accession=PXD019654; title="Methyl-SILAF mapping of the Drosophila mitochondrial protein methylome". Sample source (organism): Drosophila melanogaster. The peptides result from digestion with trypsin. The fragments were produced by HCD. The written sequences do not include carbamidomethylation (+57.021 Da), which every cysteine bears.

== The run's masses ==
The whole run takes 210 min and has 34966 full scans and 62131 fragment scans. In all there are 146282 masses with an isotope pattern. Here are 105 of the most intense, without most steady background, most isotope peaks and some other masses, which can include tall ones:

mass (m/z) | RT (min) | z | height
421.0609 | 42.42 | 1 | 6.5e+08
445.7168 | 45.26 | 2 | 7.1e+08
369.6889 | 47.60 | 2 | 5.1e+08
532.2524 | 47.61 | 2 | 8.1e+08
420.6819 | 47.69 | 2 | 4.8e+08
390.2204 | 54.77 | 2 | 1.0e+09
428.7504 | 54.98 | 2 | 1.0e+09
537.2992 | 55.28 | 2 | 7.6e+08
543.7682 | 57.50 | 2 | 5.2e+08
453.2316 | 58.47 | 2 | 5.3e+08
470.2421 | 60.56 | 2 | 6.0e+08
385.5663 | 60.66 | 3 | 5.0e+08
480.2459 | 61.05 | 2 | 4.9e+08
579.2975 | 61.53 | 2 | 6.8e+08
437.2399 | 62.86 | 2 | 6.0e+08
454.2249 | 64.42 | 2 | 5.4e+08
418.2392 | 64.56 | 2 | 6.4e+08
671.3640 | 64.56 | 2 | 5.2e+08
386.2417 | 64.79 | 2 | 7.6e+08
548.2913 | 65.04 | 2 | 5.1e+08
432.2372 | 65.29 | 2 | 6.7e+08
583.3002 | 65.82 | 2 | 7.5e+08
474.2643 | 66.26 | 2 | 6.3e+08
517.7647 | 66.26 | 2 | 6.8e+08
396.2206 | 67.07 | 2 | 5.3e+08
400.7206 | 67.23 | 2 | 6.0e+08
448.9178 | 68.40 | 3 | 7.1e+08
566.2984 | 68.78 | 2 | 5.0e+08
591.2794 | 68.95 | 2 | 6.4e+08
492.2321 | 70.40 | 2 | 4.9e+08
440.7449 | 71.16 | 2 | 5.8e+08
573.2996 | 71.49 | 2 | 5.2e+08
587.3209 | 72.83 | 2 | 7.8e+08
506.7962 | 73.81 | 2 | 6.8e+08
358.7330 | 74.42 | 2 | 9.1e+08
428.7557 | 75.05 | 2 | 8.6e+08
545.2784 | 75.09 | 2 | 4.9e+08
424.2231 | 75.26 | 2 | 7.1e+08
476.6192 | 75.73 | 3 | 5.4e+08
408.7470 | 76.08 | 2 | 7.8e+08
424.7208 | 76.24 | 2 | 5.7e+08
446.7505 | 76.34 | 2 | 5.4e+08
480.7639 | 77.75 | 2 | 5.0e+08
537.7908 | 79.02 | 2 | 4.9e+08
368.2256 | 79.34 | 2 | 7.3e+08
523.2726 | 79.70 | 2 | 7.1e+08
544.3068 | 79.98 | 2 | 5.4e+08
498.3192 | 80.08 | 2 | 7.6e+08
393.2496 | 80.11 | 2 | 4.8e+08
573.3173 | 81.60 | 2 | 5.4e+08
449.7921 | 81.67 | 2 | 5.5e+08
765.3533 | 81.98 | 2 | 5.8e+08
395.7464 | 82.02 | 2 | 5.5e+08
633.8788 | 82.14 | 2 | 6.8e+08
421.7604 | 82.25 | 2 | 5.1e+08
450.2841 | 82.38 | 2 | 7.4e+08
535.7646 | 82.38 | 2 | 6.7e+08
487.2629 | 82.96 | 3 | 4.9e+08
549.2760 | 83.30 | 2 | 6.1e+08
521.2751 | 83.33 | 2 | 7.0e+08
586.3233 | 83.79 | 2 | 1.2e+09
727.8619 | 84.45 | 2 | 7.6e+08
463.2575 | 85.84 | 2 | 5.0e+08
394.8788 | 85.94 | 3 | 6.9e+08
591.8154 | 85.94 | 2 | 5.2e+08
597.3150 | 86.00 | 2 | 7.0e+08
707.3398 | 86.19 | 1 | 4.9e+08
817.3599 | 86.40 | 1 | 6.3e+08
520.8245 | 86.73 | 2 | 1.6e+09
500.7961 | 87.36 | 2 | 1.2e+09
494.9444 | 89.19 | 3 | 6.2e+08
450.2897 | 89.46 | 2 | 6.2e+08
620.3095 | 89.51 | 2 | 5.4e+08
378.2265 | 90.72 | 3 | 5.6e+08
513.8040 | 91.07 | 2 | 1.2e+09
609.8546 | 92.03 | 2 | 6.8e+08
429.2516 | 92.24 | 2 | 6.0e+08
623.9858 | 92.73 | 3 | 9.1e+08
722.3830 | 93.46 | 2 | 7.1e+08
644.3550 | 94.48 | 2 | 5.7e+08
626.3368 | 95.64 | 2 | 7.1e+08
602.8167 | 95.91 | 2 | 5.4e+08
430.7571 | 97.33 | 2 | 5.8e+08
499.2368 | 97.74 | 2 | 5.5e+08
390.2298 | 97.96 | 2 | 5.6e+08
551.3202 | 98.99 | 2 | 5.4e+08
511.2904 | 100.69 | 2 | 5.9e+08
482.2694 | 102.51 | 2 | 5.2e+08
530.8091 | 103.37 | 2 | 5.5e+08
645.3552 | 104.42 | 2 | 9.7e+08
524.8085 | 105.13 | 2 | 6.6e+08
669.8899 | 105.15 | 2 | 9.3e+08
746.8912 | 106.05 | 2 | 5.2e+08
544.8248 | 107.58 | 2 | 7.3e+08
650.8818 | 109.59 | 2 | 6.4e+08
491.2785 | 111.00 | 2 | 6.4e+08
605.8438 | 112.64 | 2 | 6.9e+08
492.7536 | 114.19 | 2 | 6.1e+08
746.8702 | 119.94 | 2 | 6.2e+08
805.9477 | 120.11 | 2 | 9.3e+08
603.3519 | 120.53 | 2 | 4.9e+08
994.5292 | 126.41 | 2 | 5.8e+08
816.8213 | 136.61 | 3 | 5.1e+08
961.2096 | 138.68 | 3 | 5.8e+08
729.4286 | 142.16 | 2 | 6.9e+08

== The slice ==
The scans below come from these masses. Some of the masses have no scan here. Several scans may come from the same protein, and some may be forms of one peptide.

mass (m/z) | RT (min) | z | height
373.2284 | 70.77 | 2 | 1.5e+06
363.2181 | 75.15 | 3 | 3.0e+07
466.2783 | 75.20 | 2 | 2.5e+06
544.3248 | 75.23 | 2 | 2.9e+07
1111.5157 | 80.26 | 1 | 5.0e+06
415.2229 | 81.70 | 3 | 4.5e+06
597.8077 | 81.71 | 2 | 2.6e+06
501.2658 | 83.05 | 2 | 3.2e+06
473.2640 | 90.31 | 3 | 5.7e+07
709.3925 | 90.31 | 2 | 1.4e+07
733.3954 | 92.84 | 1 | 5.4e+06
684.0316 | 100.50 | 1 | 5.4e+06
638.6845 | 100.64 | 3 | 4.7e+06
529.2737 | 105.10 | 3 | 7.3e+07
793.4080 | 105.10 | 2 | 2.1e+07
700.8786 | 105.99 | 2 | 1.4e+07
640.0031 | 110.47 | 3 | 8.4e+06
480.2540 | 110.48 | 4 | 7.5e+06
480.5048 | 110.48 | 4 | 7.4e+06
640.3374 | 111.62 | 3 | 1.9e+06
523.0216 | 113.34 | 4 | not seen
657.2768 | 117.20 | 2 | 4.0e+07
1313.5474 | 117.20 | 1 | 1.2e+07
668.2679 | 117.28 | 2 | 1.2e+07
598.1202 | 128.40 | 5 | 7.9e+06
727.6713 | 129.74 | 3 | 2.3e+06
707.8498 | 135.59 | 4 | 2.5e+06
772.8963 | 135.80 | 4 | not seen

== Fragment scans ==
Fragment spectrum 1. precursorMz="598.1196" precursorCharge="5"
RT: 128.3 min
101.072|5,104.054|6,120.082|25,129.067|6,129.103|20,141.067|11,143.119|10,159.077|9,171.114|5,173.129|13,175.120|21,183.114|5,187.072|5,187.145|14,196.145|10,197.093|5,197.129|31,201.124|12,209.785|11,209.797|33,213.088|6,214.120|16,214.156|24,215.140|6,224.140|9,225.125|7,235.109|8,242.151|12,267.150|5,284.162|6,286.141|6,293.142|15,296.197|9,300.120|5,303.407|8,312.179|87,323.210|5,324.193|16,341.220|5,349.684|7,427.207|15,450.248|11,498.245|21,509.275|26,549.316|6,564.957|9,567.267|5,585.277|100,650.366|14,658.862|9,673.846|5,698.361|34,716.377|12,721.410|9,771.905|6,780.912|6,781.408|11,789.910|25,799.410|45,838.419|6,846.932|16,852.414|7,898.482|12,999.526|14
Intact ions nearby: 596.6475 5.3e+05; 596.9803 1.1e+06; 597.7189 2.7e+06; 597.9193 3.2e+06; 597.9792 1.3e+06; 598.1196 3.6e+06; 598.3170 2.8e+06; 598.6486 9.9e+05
Assigned peaks:
- 585.277: y5
- 312.179: y2
- 799.410: y7
- 698.361: y6
- 197.129: int. LT-H2O
- 509.275: b5-H2O
- 120.082: F immonium
- 214.156: a2
- 498.245: y4
- 175.120: y1
- 214.120: int. VN
- 324.193: b3-NH3
- 293.142: y5++
- 427.207: y3
- 999.526: y9
- 187.145: int. LT-CO
- 173.129: int. SL-CO
- 201.124: int. SL
- 898.482: y8
- 242.151: b2
- 141.067: int. SA-H2O
- 143.119: int. VA-CO
- 159.077: int. SA
- 224.140: b2-H2O
- 349.684: y6++
- 225.125: b2-NH3
- 286.141: int. VAD
- 215.140: int. LT
- 104.054: M immonium
- 213.088: int. DP
- 341.220: b3
- 187.072: int. AD
- 101.072: a1
- 300.120: int. PDS
- 567.267: y5-H2O
- 171.114: int. VA
- 323.210: b3-H2O
- 183.114: int. SL-H2O
Peptide: QLVADPDSLKGFKEVNMLTVTLSADHR isolated at M+2 (confidence 0.85); or QLVADPDSLKGFKEVN[+0.9840]MLTVTLSADHR isolated at M+1 (confidence 0.05)
Source protein: dihydrolipoyllysine-residue acetyltransferase (Dlat, Q9VM14)

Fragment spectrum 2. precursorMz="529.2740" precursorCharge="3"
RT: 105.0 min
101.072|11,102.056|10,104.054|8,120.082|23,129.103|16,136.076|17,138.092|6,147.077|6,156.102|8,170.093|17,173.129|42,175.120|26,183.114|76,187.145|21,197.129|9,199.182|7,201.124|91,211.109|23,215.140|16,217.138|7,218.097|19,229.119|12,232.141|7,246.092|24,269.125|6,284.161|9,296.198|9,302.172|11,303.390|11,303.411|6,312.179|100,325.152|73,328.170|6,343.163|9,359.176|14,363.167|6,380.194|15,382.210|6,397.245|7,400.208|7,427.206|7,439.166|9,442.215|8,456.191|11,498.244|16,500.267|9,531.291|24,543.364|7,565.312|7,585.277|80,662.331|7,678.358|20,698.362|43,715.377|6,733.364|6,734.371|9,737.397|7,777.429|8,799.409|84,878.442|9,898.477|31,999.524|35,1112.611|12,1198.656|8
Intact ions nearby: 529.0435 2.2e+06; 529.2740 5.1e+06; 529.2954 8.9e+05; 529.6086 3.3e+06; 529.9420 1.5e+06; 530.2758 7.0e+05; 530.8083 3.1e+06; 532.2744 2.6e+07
Assigned peaks:
- 312.179: y2
- 201.124: a2
- 799.409: y7
- 585.277: y5
- 325.152: b3-H2O
- 698.362: y6
- 999.524: y9
- 898.477: y8
- 175.120: y1
- 246.092: int. NM
- 211.109: b2-H2O
- 187.145: int. LT-CO
- 218.097: int. NM-CO
- 215.140: int. LT
- 498.244: y4
- 359.176: int. NML
- 1112.611: y10
- 229.119: b2
- 456.191: b4-H2O
- 302.172: int. TVT
- 102.056: a1
- 343.163: b3
- 284.161: int. TVT-H2O
- 197.129: int. LT-H2O
- 500.267: y9++
- 104.054: M immonium
- 400.208: y7++
- 427.206: y3
Peptide: EVNMLTVTLSADHR (confidence 0.99)
Source protein: dihydrolipoyllysine-residue acetyltransferase (Dlat, Q9VM14)

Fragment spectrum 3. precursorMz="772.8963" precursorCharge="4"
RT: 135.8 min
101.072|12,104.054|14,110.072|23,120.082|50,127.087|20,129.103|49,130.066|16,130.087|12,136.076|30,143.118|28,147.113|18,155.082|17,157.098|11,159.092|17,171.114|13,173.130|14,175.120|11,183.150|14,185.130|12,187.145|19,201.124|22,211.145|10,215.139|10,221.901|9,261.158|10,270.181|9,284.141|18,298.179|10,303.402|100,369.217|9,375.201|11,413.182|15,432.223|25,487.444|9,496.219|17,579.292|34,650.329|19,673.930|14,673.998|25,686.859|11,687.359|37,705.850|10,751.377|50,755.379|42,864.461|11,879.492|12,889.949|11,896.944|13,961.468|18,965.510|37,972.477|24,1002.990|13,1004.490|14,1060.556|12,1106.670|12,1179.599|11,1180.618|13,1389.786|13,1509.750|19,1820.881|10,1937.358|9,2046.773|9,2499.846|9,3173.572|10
Assigned peaks:
- 120.082: F immonium
- 751.377: y7
- 129.103: y1-H2O
- 755.379: b13++
- 965.510: y9
- 579.292: y5
- 432.223: y4
- 972.477: b8
- 110.072: H immonium
- 1509.750: b13
- 650.329: y6
- 961.468: b16++
- 147.113: y1
- 159.092: W immonium
- 413.182: int. PWE
- 104.054: M immonium
- 896.944: b15++
- 1002.990: b17-H2O++
- 130.087: y1-NH3
- 101.072: Q immonium
- 864.461: y8
- 375.201: y3
- 705.850: b12++
- 261.158: y2
Peptide: TREQQTLDLHMGVPWETVTLTAFGNNK isolated at M+2 (confidence 0.99)
Source protein: Mitochondrial chaperone BCS1 (CG4908, Q1EHJ2)

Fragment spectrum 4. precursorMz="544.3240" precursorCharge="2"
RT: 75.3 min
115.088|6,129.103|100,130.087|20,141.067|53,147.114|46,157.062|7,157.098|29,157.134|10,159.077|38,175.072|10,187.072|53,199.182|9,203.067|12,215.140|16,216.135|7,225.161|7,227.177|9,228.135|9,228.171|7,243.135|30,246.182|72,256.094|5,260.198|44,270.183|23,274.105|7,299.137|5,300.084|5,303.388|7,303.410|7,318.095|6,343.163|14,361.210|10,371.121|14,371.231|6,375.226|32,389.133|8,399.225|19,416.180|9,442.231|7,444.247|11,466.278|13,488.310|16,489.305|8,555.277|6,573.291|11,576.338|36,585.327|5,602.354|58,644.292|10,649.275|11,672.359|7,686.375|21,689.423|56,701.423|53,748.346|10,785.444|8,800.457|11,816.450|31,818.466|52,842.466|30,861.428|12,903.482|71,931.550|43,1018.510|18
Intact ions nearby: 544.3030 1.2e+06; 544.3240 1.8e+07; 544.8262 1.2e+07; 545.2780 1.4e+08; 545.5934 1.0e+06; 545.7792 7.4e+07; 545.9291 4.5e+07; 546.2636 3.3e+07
Assigned peaks:
- 129.103: a2
- 246.182: y2
- 689.423: y6
- 818.466: y7
- 147.114: y1
- 931.550: y8
- 576.338: y5
- 243.135: int. LE
- 842.466: b8
- 157.098: b2
- 270.183: b3
- 130.087: y1-NH3
- 399.225: b4
- 215.140: int. LE-CO
- 466.278: y8++
- 800.457: y7-H2O
- 444.247: int. ISKD
- 361.210: y3
- 489.305: y4
- 216.135: int. SK
- 228.171: y2-H2O
- 371.231: a4
Peptide: GVLEISKDVK (confidence 0.99)
Source protein: dihydrolipoyllysine-residue acetyltransferase (Dlat, Q9VM14)
Likely interfering peptide: ADSDVNIDLK (2+, m/z 545.28): b2 187.072, y2 260.198, b3 274.105, y3 375.226, b4 389.133, y4 488.310, y5 602.354, y6 701.423, y7 816.450, y8 903.482, y9 1018.510

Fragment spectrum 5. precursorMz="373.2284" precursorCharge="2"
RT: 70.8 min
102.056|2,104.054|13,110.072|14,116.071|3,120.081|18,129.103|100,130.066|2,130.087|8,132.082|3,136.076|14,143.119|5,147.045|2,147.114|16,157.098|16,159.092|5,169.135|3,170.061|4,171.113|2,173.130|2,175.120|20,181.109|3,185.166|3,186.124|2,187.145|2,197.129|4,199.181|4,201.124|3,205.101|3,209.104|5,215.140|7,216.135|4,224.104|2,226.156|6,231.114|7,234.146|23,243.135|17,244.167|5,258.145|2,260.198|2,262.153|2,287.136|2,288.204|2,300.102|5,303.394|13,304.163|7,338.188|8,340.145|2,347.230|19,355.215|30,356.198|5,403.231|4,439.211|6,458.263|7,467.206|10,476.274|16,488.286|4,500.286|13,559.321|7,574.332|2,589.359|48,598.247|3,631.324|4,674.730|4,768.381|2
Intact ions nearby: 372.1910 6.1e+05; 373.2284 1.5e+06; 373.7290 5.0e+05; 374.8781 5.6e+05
Relative to scan 4, the neutral mass is about 342.19 Da lighter. The peaks in common include scan 4's b2 and y1. Shifted by that mass: scan 4's y5 to 234.146 (y2 here), y6 to 347.230 (y3 here), y7 to 476.274 (y4 here), y8 to 589.359 (y5 here).
Assigned peaks:
- 129.103: a2
- 589.359: y5
- 234.146: y2
- 347.230: y3
- 243.135: int. LE
- 157.098: b2
- 476.274: y4
- 147.114: y1
- 130.087: y1-NH3
- 215.140: int. LE-CO
- 458.263: y4-H2O
- 216.135: y2-H2O
- 201.124: int. IS
- 173.130: int. IS-CO
- 102.056: E immonium
Peptide: GVLEISK (confidence 0.99)
Source protein: dihydrolipoyllysine-residue acetyltransferase (Dlat, Q9VM14)
Likely interfering peptide: EFAHMPVER (3+, m/z 372.52): y1 175.120, y2 304.163, y3 403.231, y4 500.286, y5 631.324, y6 768.381

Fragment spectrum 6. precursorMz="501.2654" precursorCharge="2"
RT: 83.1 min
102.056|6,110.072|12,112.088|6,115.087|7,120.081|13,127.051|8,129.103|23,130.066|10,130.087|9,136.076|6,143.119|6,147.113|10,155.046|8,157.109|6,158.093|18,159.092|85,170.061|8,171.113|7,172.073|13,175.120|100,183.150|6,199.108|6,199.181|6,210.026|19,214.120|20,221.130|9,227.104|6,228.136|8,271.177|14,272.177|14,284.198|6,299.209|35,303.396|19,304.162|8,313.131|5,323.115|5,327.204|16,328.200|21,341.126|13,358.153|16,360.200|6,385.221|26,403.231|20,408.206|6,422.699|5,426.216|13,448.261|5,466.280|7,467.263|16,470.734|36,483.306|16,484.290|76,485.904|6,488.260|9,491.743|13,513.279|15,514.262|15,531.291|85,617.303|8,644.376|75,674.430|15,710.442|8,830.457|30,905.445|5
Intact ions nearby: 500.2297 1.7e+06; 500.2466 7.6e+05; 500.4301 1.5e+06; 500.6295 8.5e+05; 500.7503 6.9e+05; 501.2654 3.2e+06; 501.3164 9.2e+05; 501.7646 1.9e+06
Assigned peaks:
- 175.120: y1
- 531.291: y4
- 159.092: W immonium
- 644.376: y5
- 830.457: y6
- 385.221: y3-H2O
- 403.231: y3
- 158.093: y1-NH3
- 358.153: b3
- 513.279: y4-H2O
- 514.262: y4-NH3
- 172.073: b2
- 341.126: b3-NH3
- 304.162: y2
- 155.046: b2-NH3
- 228.136: int. QV
- 112.088: R-NH3 immonium
- 102.056: E immonium
- 157.109: y1-H2O
Peptide: GNWIQVER (confidence 0.99)
Source protein: Mitochondrial chaperone BCS1 (CG4908, Q1EHJ2)

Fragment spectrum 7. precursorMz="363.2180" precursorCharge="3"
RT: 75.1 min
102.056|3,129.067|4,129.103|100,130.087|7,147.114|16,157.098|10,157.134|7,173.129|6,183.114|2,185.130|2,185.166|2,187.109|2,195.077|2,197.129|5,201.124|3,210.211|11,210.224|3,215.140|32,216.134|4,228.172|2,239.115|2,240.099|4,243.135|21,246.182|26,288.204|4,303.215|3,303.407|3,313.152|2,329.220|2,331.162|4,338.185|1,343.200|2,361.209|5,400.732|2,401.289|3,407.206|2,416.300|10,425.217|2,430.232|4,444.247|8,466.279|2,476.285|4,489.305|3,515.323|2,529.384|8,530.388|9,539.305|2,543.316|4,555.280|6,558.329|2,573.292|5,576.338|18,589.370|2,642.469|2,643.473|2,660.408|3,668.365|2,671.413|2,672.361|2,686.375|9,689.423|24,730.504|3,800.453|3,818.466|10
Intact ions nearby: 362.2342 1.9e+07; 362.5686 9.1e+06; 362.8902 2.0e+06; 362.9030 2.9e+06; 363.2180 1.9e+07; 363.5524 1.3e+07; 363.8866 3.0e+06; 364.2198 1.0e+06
Same neutral mass as scan 4, at another charge and at about the same time. Shared peaks include scan 4's y1, y2, y3, y4, y5, y6, y7 and y8++.
Assigned peaks:
- 129.103: a2
- 215.140: int. LE-CO
- 246.182: y2
- 689.423: y6
- 243.135: int. LE
- 576.338: y5
- 147.114: y1
- 157.098: b2
- 818.466: y7
- 444.247: int. ISKD
- 130.087: y1-NH3
- 173.129: int. IS-CO
- 361.209: y3
- 216.134: int. SK
- 331.162: int. SKD
- 430.232: int. SKDV
- 800.453: y7-H2O
- 201.124: int. IS
- 102.056: E immonium
- 489.305: y4
- 466.279: y8++
- 228.172: y2-H2O
- 671.413: y6-H2O
- 313.152: int. SKD-H2O
- 558.329: y5-H2O
- 183.114: int. IS-H2O
- 343.200: y3-H2O
- 400.732: y7-H2O++
- 329.220: int. ISK
Peptide: GVLEISKDVK (confidence 0.99)
Source protein: dihydrolipoyllysine-residue acetyltransferase (Dlat, Q9VM14)

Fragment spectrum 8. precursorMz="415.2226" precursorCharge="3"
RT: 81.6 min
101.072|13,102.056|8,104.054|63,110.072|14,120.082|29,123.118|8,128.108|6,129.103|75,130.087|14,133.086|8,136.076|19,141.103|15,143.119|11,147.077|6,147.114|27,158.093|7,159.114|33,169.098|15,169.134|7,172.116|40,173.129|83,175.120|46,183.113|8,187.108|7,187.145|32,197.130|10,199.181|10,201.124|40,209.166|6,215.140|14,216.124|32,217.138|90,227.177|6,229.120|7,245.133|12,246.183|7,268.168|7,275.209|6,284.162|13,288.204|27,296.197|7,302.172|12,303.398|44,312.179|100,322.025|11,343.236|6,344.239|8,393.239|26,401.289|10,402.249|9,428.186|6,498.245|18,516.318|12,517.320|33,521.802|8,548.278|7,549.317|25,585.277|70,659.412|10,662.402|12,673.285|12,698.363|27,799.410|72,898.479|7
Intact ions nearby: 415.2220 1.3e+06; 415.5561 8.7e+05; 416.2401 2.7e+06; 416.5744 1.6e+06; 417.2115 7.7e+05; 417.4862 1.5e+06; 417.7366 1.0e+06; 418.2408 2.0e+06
Against scan 2, this peptide measures about 342.15 Da lighter. Recurring here: scan 2's y1, y2, y4, y5, y6, y7 and y8.
Assigned peaks:
- 312.179: y2
- 217.138: a2
- 799.410: y7
- 585.277: y5
- 104.054: M immonium
- 175.120: y1
- 698.363: y6
- 498.245: y4
- 110.072: H immonium
- 284.162: int. TVT-H2O
- 302.172: int. TVT
- 245.133: b2
- 158.093: y1-NH3
- 898.479: y8
Peptide: MLTVTLSADHR (confidence 0.99)
Source protein: dihydrolipoyllysine-residue acetyltransferase (Dlat, Q9VM14)

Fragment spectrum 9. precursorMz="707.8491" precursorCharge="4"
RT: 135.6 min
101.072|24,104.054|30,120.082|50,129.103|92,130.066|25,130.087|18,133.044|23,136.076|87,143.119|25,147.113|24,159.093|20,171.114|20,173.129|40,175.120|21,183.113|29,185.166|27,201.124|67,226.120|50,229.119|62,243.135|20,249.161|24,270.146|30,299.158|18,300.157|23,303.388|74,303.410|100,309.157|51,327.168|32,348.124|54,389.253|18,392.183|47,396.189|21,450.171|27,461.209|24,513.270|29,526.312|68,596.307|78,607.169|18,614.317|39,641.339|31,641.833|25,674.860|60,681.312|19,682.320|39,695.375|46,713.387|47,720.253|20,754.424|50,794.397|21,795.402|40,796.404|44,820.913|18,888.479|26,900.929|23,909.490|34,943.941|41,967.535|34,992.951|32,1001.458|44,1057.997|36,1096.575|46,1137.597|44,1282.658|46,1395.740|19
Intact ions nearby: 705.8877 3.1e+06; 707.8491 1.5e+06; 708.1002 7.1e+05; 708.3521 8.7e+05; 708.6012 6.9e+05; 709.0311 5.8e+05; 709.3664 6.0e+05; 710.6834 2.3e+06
Assigned peaks:
- 129.103: y1-H2O
- 596.307: b6-H2O
- 526.312: y4
- 201.124: b2
- 309.157: int. PQT-H2O
- 754.424: y6
- 713.387: b7
- 695.375: b7-H2O
- 1282.658: y10
- 1096.575: y9
- 1001.458: y16++
- 943.941: y15++
- 173.129: a2
- 614.317: b6
- 1057.997: y17++
- 967.535: y8
- 992.951: y16-NH3++
- 327.168: int. PQT
- 641.339: y5
- 270.146: b3-H2O
- 183.113: b2-H2O
- 513.270: b5
- 641.833: y10++
- 147.113: y1
- 101.072: Q immonium
- 133.044: C(cam) immonium
- 159.093: W immonium
- 1395.740: y11
- 130.087: y1-NH3
- 389.253: y3
Peptide: LSSPQTVIDSCEDIWENVLDHNKK isolated at M+1 (confidence 0.99)
Source protein: Mitochondrial chaperone BCS1 (CG4908, Q1EHJ2)

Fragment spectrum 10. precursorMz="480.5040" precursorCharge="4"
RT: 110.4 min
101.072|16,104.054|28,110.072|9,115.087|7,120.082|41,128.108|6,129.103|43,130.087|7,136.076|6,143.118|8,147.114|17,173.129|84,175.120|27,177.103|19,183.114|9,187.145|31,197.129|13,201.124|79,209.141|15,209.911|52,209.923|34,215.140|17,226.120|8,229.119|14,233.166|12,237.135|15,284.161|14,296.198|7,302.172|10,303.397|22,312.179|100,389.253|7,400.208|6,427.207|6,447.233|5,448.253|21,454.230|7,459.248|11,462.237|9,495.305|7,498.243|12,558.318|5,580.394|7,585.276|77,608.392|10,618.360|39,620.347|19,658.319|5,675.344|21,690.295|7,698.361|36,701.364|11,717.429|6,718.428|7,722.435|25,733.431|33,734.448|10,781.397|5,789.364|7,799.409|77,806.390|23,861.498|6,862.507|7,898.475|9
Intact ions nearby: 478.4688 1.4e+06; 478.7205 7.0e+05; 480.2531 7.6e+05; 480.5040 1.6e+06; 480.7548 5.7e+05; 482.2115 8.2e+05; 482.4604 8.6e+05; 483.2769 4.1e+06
Assigned peaks:
- 312.179: y2
- 585.276: y5
- 799.409: y7
- 120.082: F immonium
- 698.361: y6
- 104.054: M immonium
- 175.120: y1
- 806.390: b7
- 675.344: b6
- 177.103: a2
- 284.161: int. TVT-H2O
- 498.243: y4
- 302.172: int. TVT
- 462.237: b4
- 110.072: H immonium
- 898.475: y8
- 789.364: b7-NH3
- 400.208: y7++
- 427.207: y3
- 658.319: b6-NH3
- 781.397: y7-H2O
Peptide: GFKEVNMLTVTLSADHR isolated at M+1 (confidence 0.99)
Source protein: dihydrolipoyllysine-residue acetyltransferase (Dlat, Q9VM14)

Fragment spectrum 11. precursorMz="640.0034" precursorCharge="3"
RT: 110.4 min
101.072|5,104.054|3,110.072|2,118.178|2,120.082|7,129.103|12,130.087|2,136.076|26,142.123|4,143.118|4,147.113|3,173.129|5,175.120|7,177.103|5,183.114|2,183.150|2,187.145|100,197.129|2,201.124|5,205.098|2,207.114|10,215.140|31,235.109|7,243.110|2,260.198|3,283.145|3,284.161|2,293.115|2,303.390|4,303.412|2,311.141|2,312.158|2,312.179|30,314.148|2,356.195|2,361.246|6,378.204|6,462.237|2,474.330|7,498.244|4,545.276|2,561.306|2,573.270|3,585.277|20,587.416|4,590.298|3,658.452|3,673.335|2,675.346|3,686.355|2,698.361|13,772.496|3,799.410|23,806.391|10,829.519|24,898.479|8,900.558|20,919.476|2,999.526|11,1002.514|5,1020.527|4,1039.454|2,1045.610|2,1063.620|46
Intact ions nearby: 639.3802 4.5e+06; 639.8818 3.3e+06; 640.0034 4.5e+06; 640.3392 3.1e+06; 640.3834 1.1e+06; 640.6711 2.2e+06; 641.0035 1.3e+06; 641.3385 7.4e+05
Against scan 2, the neutral mass is about 332.19 Da heavier. Recurring here: scan 2's y1, y2, y4, y5, y6, y7, y8 and y9. Shifted by that mass: that scan's b2 to 561.306 (b5 here), b3 to 675.346 (b6 here).
Assigned peaks:
- 312.179: y2
- 799.410: y7
- 585.277: y5
- 698.361: y6
- 999.526: y9
- 806.391: b7
- 898.479: y8
- 175.120: y1
- 120.082: F immonium
- 1002.514: b9-H2O
- 177.103: a2
- 498.244: y4
- 1020.527: b9
- 104.054: M immonium
- 675.346: b6
- 919.476: b8
- 205.098: b2
- 561.306: b5
- 462.237: b4
- 110.072: H immonium
Peptide: GFKEVNMLTVTLSADHR (confidence 0.99)
Source protein: dihydrolipoyllysine-residue acetyltransferase (Dlat, Q9VM14)
Likely interfering peptide: TIYAGNAILTLK (2+, m/z 639.38): y1 147.113, b2 215.140, y2 260.198, y3 361.246, b3 378.204, y4 474.330, y5 587.416, y6 658.452, y7 772.496, y8 829.519, y9 900.558, y10 1063.620

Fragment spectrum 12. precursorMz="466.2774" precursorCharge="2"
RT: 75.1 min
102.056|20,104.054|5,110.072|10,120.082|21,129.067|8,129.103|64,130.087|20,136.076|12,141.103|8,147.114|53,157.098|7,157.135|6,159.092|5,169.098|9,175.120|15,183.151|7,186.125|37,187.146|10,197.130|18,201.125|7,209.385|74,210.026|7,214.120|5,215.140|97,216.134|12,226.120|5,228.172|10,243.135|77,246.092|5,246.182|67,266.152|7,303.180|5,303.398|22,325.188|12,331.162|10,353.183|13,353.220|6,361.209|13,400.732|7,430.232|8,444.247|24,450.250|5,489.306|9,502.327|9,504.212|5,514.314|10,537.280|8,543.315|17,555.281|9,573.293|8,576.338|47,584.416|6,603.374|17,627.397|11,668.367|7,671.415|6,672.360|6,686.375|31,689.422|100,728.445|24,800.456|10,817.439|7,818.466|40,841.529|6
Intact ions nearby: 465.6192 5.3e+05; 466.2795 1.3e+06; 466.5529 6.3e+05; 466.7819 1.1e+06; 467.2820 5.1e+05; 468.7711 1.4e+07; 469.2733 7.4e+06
Compared with scan 7, this peptide measures about 156.09 Da lighter. Recurring here: that scan's y1, y2, y3, y4, y5, y6 and y7.
Assigned peaks:
- 689.422: y6
- 215.140: a2
- 243.135: b2
- 246.182: y2
- 129.103: y1-H2O
- 147.114: y1
- 576.338: y5
- 818.466: y7
- 686.375: b6
- 444.247: int. ISKD
- 102.056: E immonium
- 130.087: y1-NH3
- 361.209: y3
- 216.134: int. SK
- 331.162: int. SKD
- 228.172: y2-H2O
- 800.456: y7-H2O
- 489.306: y4
- 430.232: int. SKDV
- 201.125: int. IS
- 668.367: b6-H2O
- 400.732: y7-H2O++
- 671.415: y6-H2O
Peptide: LEISKDVK (confidence 0.99)
Source protein: dihydrolipoyllysine-residue acetyltransferase (Dlat, Q9VM14)

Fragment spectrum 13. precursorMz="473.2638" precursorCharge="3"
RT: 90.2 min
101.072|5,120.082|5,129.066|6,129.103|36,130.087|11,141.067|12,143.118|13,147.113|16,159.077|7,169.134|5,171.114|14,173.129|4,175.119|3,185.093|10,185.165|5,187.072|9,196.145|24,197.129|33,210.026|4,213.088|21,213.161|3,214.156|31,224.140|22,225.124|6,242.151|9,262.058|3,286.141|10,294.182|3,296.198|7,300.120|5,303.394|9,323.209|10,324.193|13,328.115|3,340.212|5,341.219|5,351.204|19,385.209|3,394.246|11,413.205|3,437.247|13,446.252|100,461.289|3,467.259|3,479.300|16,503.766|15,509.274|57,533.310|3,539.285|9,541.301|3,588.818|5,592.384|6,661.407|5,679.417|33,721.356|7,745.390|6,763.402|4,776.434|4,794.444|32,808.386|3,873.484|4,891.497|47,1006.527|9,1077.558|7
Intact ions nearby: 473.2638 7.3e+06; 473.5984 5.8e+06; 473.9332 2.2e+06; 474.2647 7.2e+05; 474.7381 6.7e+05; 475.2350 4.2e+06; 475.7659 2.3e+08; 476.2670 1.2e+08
Assigned peaks:
- 446.252: y8++
- 509.274: b5-H2O
- 891.497: y8
- 129.103: y1-H2O
- 679.417: y6
- 794.444: y7
- 214.156: a2
- 224.140: b2-H2O
- 213.088: int. DP
- 351.204: y3
- 479.300: y4
- 147.113: y1
- 503.766: y9++
- 171.114: int. VA
- 143.118: int. VA-CO
- 437.247: y8-H2O++
- 324.193: b3-NH3
- 130.087: y1-NH3
- 394.246: b4-H2O
- 323.209: b3-H2O
- 185.093: int. DP-CO
- 286.141: int. VAD
- 539.285: y10++
- 1006.527: y9
- 242.151: b2
- 187.072: int. AD
- 1077.558: y10
- 159.077: int. AD-CO
- 721.356: b7-H2O
- 592.384: y5
- 225.124: b2-NH3
- 120.082: F immonium
- 300.120: int. PDS
- 341.219: b3
- 340.212: y6++
- 101.072: a1
- 588.818: y11++
- 661.407: y6-H2O
- 185.165: int. LV-CO
- 873.484: y8-H2O
- 776.434: y7-H2O
- 213.161: int. LV
- 808.386: b8-H2O
- 461.289: y4-H2O
- 467.259: precursor-H2O+++
- 328.115: int. DPD
- 413.205: int. PDSL
- 541.301: int. PDSLK
- 294.182: y2
Peptide: QLVADPDSLKGFK (confidence 0.99)
Source protein: dihydrolipoyllysine-residue acetyltransferase (Dlat, Q9VM14)

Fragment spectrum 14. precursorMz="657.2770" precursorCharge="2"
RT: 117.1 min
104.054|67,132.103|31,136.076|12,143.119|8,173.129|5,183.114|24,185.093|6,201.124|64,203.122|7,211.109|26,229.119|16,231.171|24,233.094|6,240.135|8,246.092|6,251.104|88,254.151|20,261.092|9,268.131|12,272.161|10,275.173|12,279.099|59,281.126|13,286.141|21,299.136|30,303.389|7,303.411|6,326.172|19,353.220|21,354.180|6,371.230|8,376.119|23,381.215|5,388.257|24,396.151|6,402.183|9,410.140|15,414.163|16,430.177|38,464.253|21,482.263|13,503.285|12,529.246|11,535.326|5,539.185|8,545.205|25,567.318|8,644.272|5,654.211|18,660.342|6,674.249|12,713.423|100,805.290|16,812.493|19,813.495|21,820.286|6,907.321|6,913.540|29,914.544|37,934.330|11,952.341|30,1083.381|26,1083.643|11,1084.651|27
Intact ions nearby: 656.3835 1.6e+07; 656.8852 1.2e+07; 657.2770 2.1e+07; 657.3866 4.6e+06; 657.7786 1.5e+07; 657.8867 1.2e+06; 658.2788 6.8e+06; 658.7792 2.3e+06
Assigned peaks:
- 251.104: a2
- 104.054: M immonium
- 279.099: b2
- 430.177: int. PSNM
- 132.103: y1
- 952.341: b8
- 299.136: int. PSN
- 1083.381: b9
- 231.171: y2
- 376.119: int. MED
- 654.211: b5
- 414.163: int. DPSN
- 410.140: b3
- 281.126: int. PSN-H2O
- 136.076: Y immonium
- 934.330: b8-H2O
- 529.246: int. PSNMV
- 539.185: b4
- 660.342: y6
- 820.286: b7-H2O
Peptide: DYMEDPSNMVL (confidence 0.99)
Source protein: dihydrolipoyllysine-residue acetyltransferase (Dlat, Q9VM14)
Likely interfering peptide: EVGLTVPLDLGAK (2+, m/z 656.38): b2 229.119, y3 275.173, b3 286.141, y4 388.257, y5 503.285, y7 713.423, y8 812.493, y9 913.540, y11 1083.643

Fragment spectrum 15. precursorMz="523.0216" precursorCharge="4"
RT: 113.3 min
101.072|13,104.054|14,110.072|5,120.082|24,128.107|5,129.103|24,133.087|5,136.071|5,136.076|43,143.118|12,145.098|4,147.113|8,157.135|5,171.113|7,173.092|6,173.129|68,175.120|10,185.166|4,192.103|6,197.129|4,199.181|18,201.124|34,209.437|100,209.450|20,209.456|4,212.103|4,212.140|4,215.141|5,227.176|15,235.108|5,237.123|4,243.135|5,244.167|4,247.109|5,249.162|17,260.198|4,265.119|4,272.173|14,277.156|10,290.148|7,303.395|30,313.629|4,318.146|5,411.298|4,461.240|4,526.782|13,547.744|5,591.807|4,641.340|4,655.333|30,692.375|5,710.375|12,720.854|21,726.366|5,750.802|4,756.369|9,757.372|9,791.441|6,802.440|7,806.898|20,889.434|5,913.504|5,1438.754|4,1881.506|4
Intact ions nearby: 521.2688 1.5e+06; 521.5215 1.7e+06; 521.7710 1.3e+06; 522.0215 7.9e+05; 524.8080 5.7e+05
Assigned peaks:
- 173.129: a2
- 136.076: Y immonium
- 201.124: b2
- 655.333: y11++
- 120.082: F immonium
- 720.854: y12++
- 806.898: y14++
- 249.162: int. LY-CO
- 272.173: y2
- 104.054: M immonium
- 526.782: y8++
- 710.375: y6
- 175.120: y1
- 277.156: int. LY
- 756.369: y13++
- 173.092: int. TA
- 247.109: int. YT-H2O
- 110.072: H immonium
- 265.119: int. YT
- 237.123: int. YT-CO
- 145.098: int. TA-CO
Peptide: TVLYTAMGAEWRPFGHPR (confidence 0.99)
Source protein: Mitochondrial chaperone BCS1 (CG4908, Q1EHJ2)

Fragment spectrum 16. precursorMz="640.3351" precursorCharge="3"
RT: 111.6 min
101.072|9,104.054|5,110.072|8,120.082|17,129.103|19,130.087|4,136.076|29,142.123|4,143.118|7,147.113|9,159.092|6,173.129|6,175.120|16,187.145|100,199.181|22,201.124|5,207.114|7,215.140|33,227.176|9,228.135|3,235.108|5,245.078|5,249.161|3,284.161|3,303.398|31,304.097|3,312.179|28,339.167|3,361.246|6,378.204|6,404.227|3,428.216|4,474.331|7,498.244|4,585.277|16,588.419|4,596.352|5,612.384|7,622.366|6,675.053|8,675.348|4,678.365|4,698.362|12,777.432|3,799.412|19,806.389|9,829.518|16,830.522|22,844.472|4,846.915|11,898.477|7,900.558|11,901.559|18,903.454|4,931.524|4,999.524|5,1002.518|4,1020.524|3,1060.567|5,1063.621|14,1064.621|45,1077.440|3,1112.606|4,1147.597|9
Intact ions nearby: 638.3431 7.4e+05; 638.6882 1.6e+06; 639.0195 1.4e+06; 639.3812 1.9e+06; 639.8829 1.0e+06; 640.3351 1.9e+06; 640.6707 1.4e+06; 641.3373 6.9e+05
Assigned peaks:
- 312.179: y2
- 799.412: y7
- 120.082: F immonium
- 175.120: y1
- 585.277: y5
- 698.362: y6
- 806.389: b7
- 110.072: H immonium
- 898.477: y8
- 999.524: y9
- 104.054: M immonium
- 1002.518: b9-H2O
- 1112.606: y10
- 675.348: b6
- 498.244: y4
- 1020.524: b9
Peptide: GFKEVNMLTVTLSADHR isolated at M+1 (confidence 0.99)
Source protein: dihydrolipoyllysine-residue acetyltransferase (Dlat, Q9VM14)

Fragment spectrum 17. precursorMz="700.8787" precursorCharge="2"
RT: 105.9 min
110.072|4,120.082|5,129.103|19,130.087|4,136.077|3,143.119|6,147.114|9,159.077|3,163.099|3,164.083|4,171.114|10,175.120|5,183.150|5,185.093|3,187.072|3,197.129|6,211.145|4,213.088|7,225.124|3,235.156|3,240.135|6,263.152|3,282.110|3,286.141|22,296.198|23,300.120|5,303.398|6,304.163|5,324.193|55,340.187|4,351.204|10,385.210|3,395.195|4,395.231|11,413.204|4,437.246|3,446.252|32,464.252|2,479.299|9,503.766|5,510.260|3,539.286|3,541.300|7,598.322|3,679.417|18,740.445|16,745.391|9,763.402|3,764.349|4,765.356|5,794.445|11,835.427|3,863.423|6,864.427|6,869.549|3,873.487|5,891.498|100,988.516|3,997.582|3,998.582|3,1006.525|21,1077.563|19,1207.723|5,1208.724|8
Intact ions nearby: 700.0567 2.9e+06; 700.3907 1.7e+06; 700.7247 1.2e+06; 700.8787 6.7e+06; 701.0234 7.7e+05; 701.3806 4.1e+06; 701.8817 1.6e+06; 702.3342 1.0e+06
Relative to scan 13, this peptide measures about 17.03 Da lighter. The peaks in common include that scan's y6, y7, y8, y8++, y9, y9++, y10 and y10++. Moved by the same mass: that scan's b2 to 225.124, b3 to 324.193.
Assigned peaks:
- 891.498: y8
- 324.193: b3
- 446.252: y8++
- 296.198: a3
- 286.141: int. VAD
- 1006.525: y9
- 1077.563: y10
- 129.103: y1-H2O
- 679.417: y6
- 395.231: b4
- 794.445: y7
- 351.204: y3
- 171.114: int. VA
- 479.299: y4
- 147.114: y1
- 541.300: int. PDSLK
- 213.088: int. DP
- 143.119: int. VA-CO
- 197.129: a2
- 300.120: int. PDS
- 873.487: y8-H2O
- 120.082: F immonium
- 503.766: y9++
- 413.204: int. PDSL
- 130.087: y1-NH3
- 437.246: y8-H2O++
- 187.072: int. AD
- 510.260: b5
- 225.124: b2
- 988.516: y9-H2O
- 159.077: int. AD-CO
- 185.093: int. DP-CO
- 539.286: y10++
- 282.110: int. PDS-H2O
- 598.322: int. PDSLKG
Peptide: [-17.0265]-QLVADPDSLKGFK (confidence 0.99)
Source protein: dihydrolipoyllysine-residue acetyltransferase (Dlat, Q9VM14)

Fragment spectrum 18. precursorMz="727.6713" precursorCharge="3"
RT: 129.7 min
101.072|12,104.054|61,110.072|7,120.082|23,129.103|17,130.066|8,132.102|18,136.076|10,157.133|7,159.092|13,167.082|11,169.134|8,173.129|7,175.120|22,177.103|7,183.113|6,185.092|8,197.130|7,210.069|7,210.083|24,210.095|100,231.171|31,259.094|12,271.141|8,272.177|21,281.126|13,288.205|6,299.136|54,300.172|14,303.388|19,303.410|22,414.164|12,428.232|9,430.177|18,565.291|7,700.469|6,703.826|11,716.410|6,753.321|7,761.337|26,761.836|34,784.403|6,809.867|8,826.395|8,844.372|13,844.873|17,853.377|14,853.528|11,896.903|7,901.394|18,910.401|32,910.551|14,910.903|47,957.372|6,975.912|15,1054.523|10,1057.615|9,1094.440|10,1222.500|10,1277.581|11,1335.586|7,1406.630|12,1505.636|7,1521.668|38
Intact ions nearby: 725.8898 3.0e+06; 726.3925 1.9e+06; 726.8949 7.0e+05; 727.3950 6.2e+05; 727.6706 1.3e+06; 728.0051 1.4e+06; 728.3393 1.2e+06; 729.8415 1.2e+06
Against scan 14, this peptide measures about 867.45 Da heavier. Shared peaks include that scan's y1 and y2. Moved by the same mass: that scan's b4 to 1406.630 (b10 here), b5 to 1521.668 (b11 here).
Assigned peaks:
- 104.054: M immonium
- 299.136: int. PSN
- 910.903: b14++ 13C
- 1521.668: b11
- 761.836: b11++ 13C
- 910.401: b14++
- 231.171: y2
- 761.337: b11++
- 120.082: F immonium
- 272.177: a2
- 132.102: y1
- 901.394: b14-H2O++
- 430.177: int. PSNM
- 844.873: b13-NH3++
- 300.172: b2
- 853.377: b13++
- 844.372: b13-H2O++
- 159.092: W immonium
- 281.126: int. PSN-H2O
- 414.164: int. DPSN
- 101.072: Q immonium
- 1406.630: b10
- 703.826: b10++
- 167.082: int. PS-H2O
- 136.076: Y immonium
- 428.232: b3
- 185.092: int. PS
- 809.867: b12++
- 565.291: b4
- 110.072: H immonium
Peptide: WLQHFRDYMEDPSNMVL (confidence 0.99)
Source protein: dihydrolipoyllysine-residue acetyltransferase (Dlat, Q9VM14)

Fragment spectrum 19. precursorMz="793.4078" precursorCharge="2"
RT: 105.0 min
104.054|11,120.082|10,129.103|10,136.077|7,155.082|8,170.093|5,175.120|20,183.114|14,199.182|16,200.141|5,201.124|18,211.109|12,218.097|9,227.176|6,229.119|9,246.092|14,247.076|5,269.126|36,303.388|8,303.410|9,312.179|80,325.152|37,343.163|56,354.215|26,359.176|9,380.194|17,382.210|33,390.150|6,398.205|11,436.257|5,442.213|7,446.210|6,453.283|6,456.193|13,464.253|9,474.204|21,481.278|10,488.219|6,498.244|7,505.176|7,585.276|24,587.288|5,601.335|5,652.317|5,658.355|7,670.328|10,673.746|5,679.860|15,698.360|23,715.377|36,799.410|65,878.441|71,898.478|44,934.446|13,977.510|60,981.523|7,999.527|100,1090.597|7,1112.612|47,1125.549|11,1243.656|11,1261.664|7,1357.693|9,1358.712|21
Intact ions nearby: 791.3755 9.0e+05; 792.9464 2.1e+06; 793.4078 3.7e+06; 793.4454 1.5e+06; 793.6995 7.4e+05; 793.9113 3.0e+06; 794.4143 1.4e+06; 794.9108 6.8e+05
The same neutral mass as scan 2, in a different charge state and at about the same time. The peaks in common include that scan's y2, y4, y5, y6, y7, y8, y9 and y10.
Assigned peaks:
- 999.527: y9
- 312.179: y2
- 799.410: y7
- 343.163: b3
- 1112.612: y10
- 898.478: y8
- 325.152: b3-H2O
- 585.276: y5
- 698.360: y6
- 474.204: b4
- 175.120: y1
- 201.124: a2
- 246.092: int. NM
- 456.193: b4-H2O
- 211.109: b2-H2O
- 1243.656: y11
- 104.054: M immonium
- 670.328: b6-H2O
- 229.119: b2
- 359.176: int. NML
- 218.097: int. NM-CO
- 1357.693: y12
- 498.244: y4
- 981.523: y9-H2O
- 446.210: a4
- 587.288: b5
Peptide: EVNMLTVTLSADHR (confidence 0.99)
Source protein: dihydrolipoyllysine-residue acetyltransferase (Dlat, Q9VM14)

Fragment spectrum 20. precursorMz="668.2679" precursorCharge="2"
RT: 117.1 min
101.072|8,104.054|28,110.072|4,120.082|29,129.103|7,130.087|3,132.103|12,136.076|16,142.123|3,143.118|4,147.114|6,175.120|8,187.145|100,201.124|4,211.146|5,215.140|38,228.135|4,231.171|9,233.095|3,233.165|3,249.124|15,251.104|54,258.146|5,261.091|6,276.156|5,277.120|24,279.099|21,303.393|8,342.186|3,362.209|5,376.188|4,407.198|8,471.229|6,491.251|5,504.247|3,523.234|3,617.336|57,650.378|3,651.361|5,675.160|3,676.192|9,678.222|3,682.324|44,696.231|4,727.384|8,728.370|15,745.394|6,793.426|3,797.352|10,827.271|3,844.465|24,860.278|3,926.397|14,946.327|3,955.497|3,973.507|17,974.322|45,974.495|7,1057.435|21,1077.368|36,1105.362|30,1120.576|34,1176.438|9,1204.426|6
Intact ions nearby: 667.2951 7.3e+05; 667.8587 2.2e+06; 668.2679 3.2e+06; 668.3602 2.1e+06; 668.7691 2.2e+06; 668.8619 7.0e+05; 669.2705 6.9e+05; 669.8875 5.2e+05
Relative to scan 14, the neutral mass is about 21.98 Da heavier. Shared peaks include scan 14's b2, y1 and y2. Shifted by that mass: that scan's b5 to 676.192, b8 to 974.322, b9 to 1105.362.
Assigned peaks:
- 251.104: a2
- 974.322: b8
- 1077.368: a9
- 1105.362: b9
- 104.054: M immonium
- 1057.435: y9
- 279.099: b2
- 136.076: Y immonium
- 926.397: y8
- 132.103: y1
- 676.192: b5
- 231.171: y2
- 1176.438: a10
- 1204.426: b10
- 261.091: b2-H2O
- 362.209: y3
- 946.327: a8
- 860.278: b7
Peptide: DYMEDPSNMVL with a sodium ion in place of a proton (+21.982 Da) (unlocalised) (confidence 0.90)
Source protein: dihydrolipoyllysine-residue acetyltransferase (Dlat, Q9VM14)

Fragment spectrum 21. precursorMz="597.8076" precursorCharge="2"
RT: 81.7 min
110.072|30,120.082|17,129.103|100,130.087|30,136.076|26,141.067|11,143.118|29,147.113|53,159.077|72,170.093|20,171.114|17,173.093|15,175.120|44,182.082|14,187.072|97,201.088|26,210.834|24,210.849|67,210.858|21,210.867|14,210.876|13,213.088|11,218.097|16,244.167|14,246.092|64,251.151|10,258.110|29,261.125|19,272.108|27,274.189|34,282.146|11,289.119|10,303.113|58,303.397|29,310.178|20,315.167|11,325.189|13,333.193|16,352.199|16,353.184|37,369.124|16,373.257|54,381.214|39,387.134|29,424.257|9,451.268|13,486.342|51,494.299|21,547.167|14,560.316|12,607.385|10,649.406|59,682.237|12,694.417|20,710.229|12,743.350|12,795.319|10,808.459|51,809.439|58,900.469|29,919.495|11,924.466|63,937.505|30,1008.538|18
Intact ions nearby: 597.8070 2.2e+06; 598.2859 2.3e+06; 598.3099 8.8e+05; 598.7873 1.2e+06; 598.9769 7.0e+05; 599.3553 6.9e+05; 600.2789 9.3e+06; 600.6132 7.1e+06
Assigned peaks:
- 129.103: y1-H2O
- 187.072: b2
- 159.077: a2
- 147.113: y1
- 808.459: y7
- 381.214: y3
- 937.505: y8
- 130.087: y1-NH3
- 258.110: b3
- 136.076: Y immonium
- 494.299: y4
- 310.178: y2
- 694.417: y6
- 1008.538: y9
- 919.495: y8-H2O
- 315.167: int. NSL
- 607.385: y5
Peptide: DAAENSLIAYK (confidence 0.99)
Source protein: 14-3-3 protein epsilon (14-3-3epsilon, P92177)

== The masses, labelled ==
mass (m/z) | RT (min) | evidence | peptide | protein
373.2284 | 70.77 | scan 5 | GVLEISK | Dlat
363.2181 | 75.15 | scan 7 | GVLEISKDVK | Dlat
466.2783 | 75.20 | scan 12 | LEISKDVK | Dlat
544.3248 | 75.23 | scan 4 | GVLEISKDVK | Dlat
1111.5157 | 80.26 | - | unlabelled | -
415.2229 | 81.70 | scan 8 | MLTVTLSADHR | Dlat
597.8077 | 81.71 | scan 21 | DAAENSLIAYK | 14-3-3epsilon
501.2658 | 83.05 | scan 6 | GNWIQVER | Mitochondrial chaperone BCS1 (Q1EHJ2)
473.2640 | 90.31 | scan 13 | QLVADPDSLKGFK | Dlat
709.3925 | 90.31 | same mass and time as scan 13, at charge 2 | QLVADPDSLKGFK | Dlat
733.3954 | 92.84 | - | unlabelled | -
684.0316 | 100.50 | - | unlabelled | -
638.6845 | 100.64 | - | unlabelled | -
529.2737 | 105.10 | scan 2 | EVNMLTVTLSADHR | Dlat
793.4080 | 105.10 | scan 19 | EVNMLTVTLSADHR | Dlat
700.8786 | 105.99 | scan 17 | [-17.0265]-QLVADPDSLKGFK | Dlat
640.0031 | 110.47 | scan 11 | GFKEVNMLTVTLSADHR | Dlat
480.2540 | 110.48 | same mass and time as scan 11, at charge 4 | GFKEVNMLTVTLSADHR | Dlat
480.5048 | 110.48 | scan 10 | GFKEVNMLTVTLSADHR isolated at M+1 | Dlat
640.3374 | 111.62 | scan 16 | GFKEVNMLTVTLSADHR isolated at M+1 | Dlat
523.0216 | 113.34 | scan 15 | TVLYTAMGAEWRPFGHPR | Mitochondrial chaperone BCS1 (Q1EHJ2)
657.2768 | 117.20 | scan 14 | DYMEDPSNMVL | Dlat
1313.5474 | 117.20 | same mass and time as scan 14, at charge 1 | DYMEDPSNMVL | Dlat
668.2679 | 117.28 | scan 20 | DYMEDPSNMVL, carrying a sodium ion in place of a proton (+21.982 Da) at an undetermined site | Dlat
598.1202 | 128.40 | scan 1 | QLVADPDSLKGFKEVNMLTVTLSADHR isolated at M+2 | Dlat
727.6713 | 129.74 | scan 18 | WLQHFRDYMEDPSNMVL | Dlat
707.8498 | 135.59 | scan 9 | LSSPQTVIDSCEDIWENVLDHNKK isolated at M+1 | Mitochondrial chaperone BCS1 (Q1EHJ2)
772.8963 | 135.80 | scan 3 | TREQQTLDLHMGVPWETVTLTAFGNNK isolated at M+2 | Mitochondrial chaperone BCS1 (Q1EHJ2)

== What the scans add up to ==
- Scans 1, 2, 4, 5, 7, 8, 10, 11, 12, 13, 14, 16, 17, 18, 19 and 20: 10 peptides of dihydrolipoyllysine-residue acetyltransferase (Dlat, Q9VM14). These scans cover residues 397-406, 460-486 and 496-512 of its 512 residues.
- Scans 3, 6, 9 and 15: 4 peptides of Mitochondrial chaperone BCS1 (CG4908, Q1EHJ2). These scans cover residues 111-145, 167-184 and 406-429 of its 437 residues.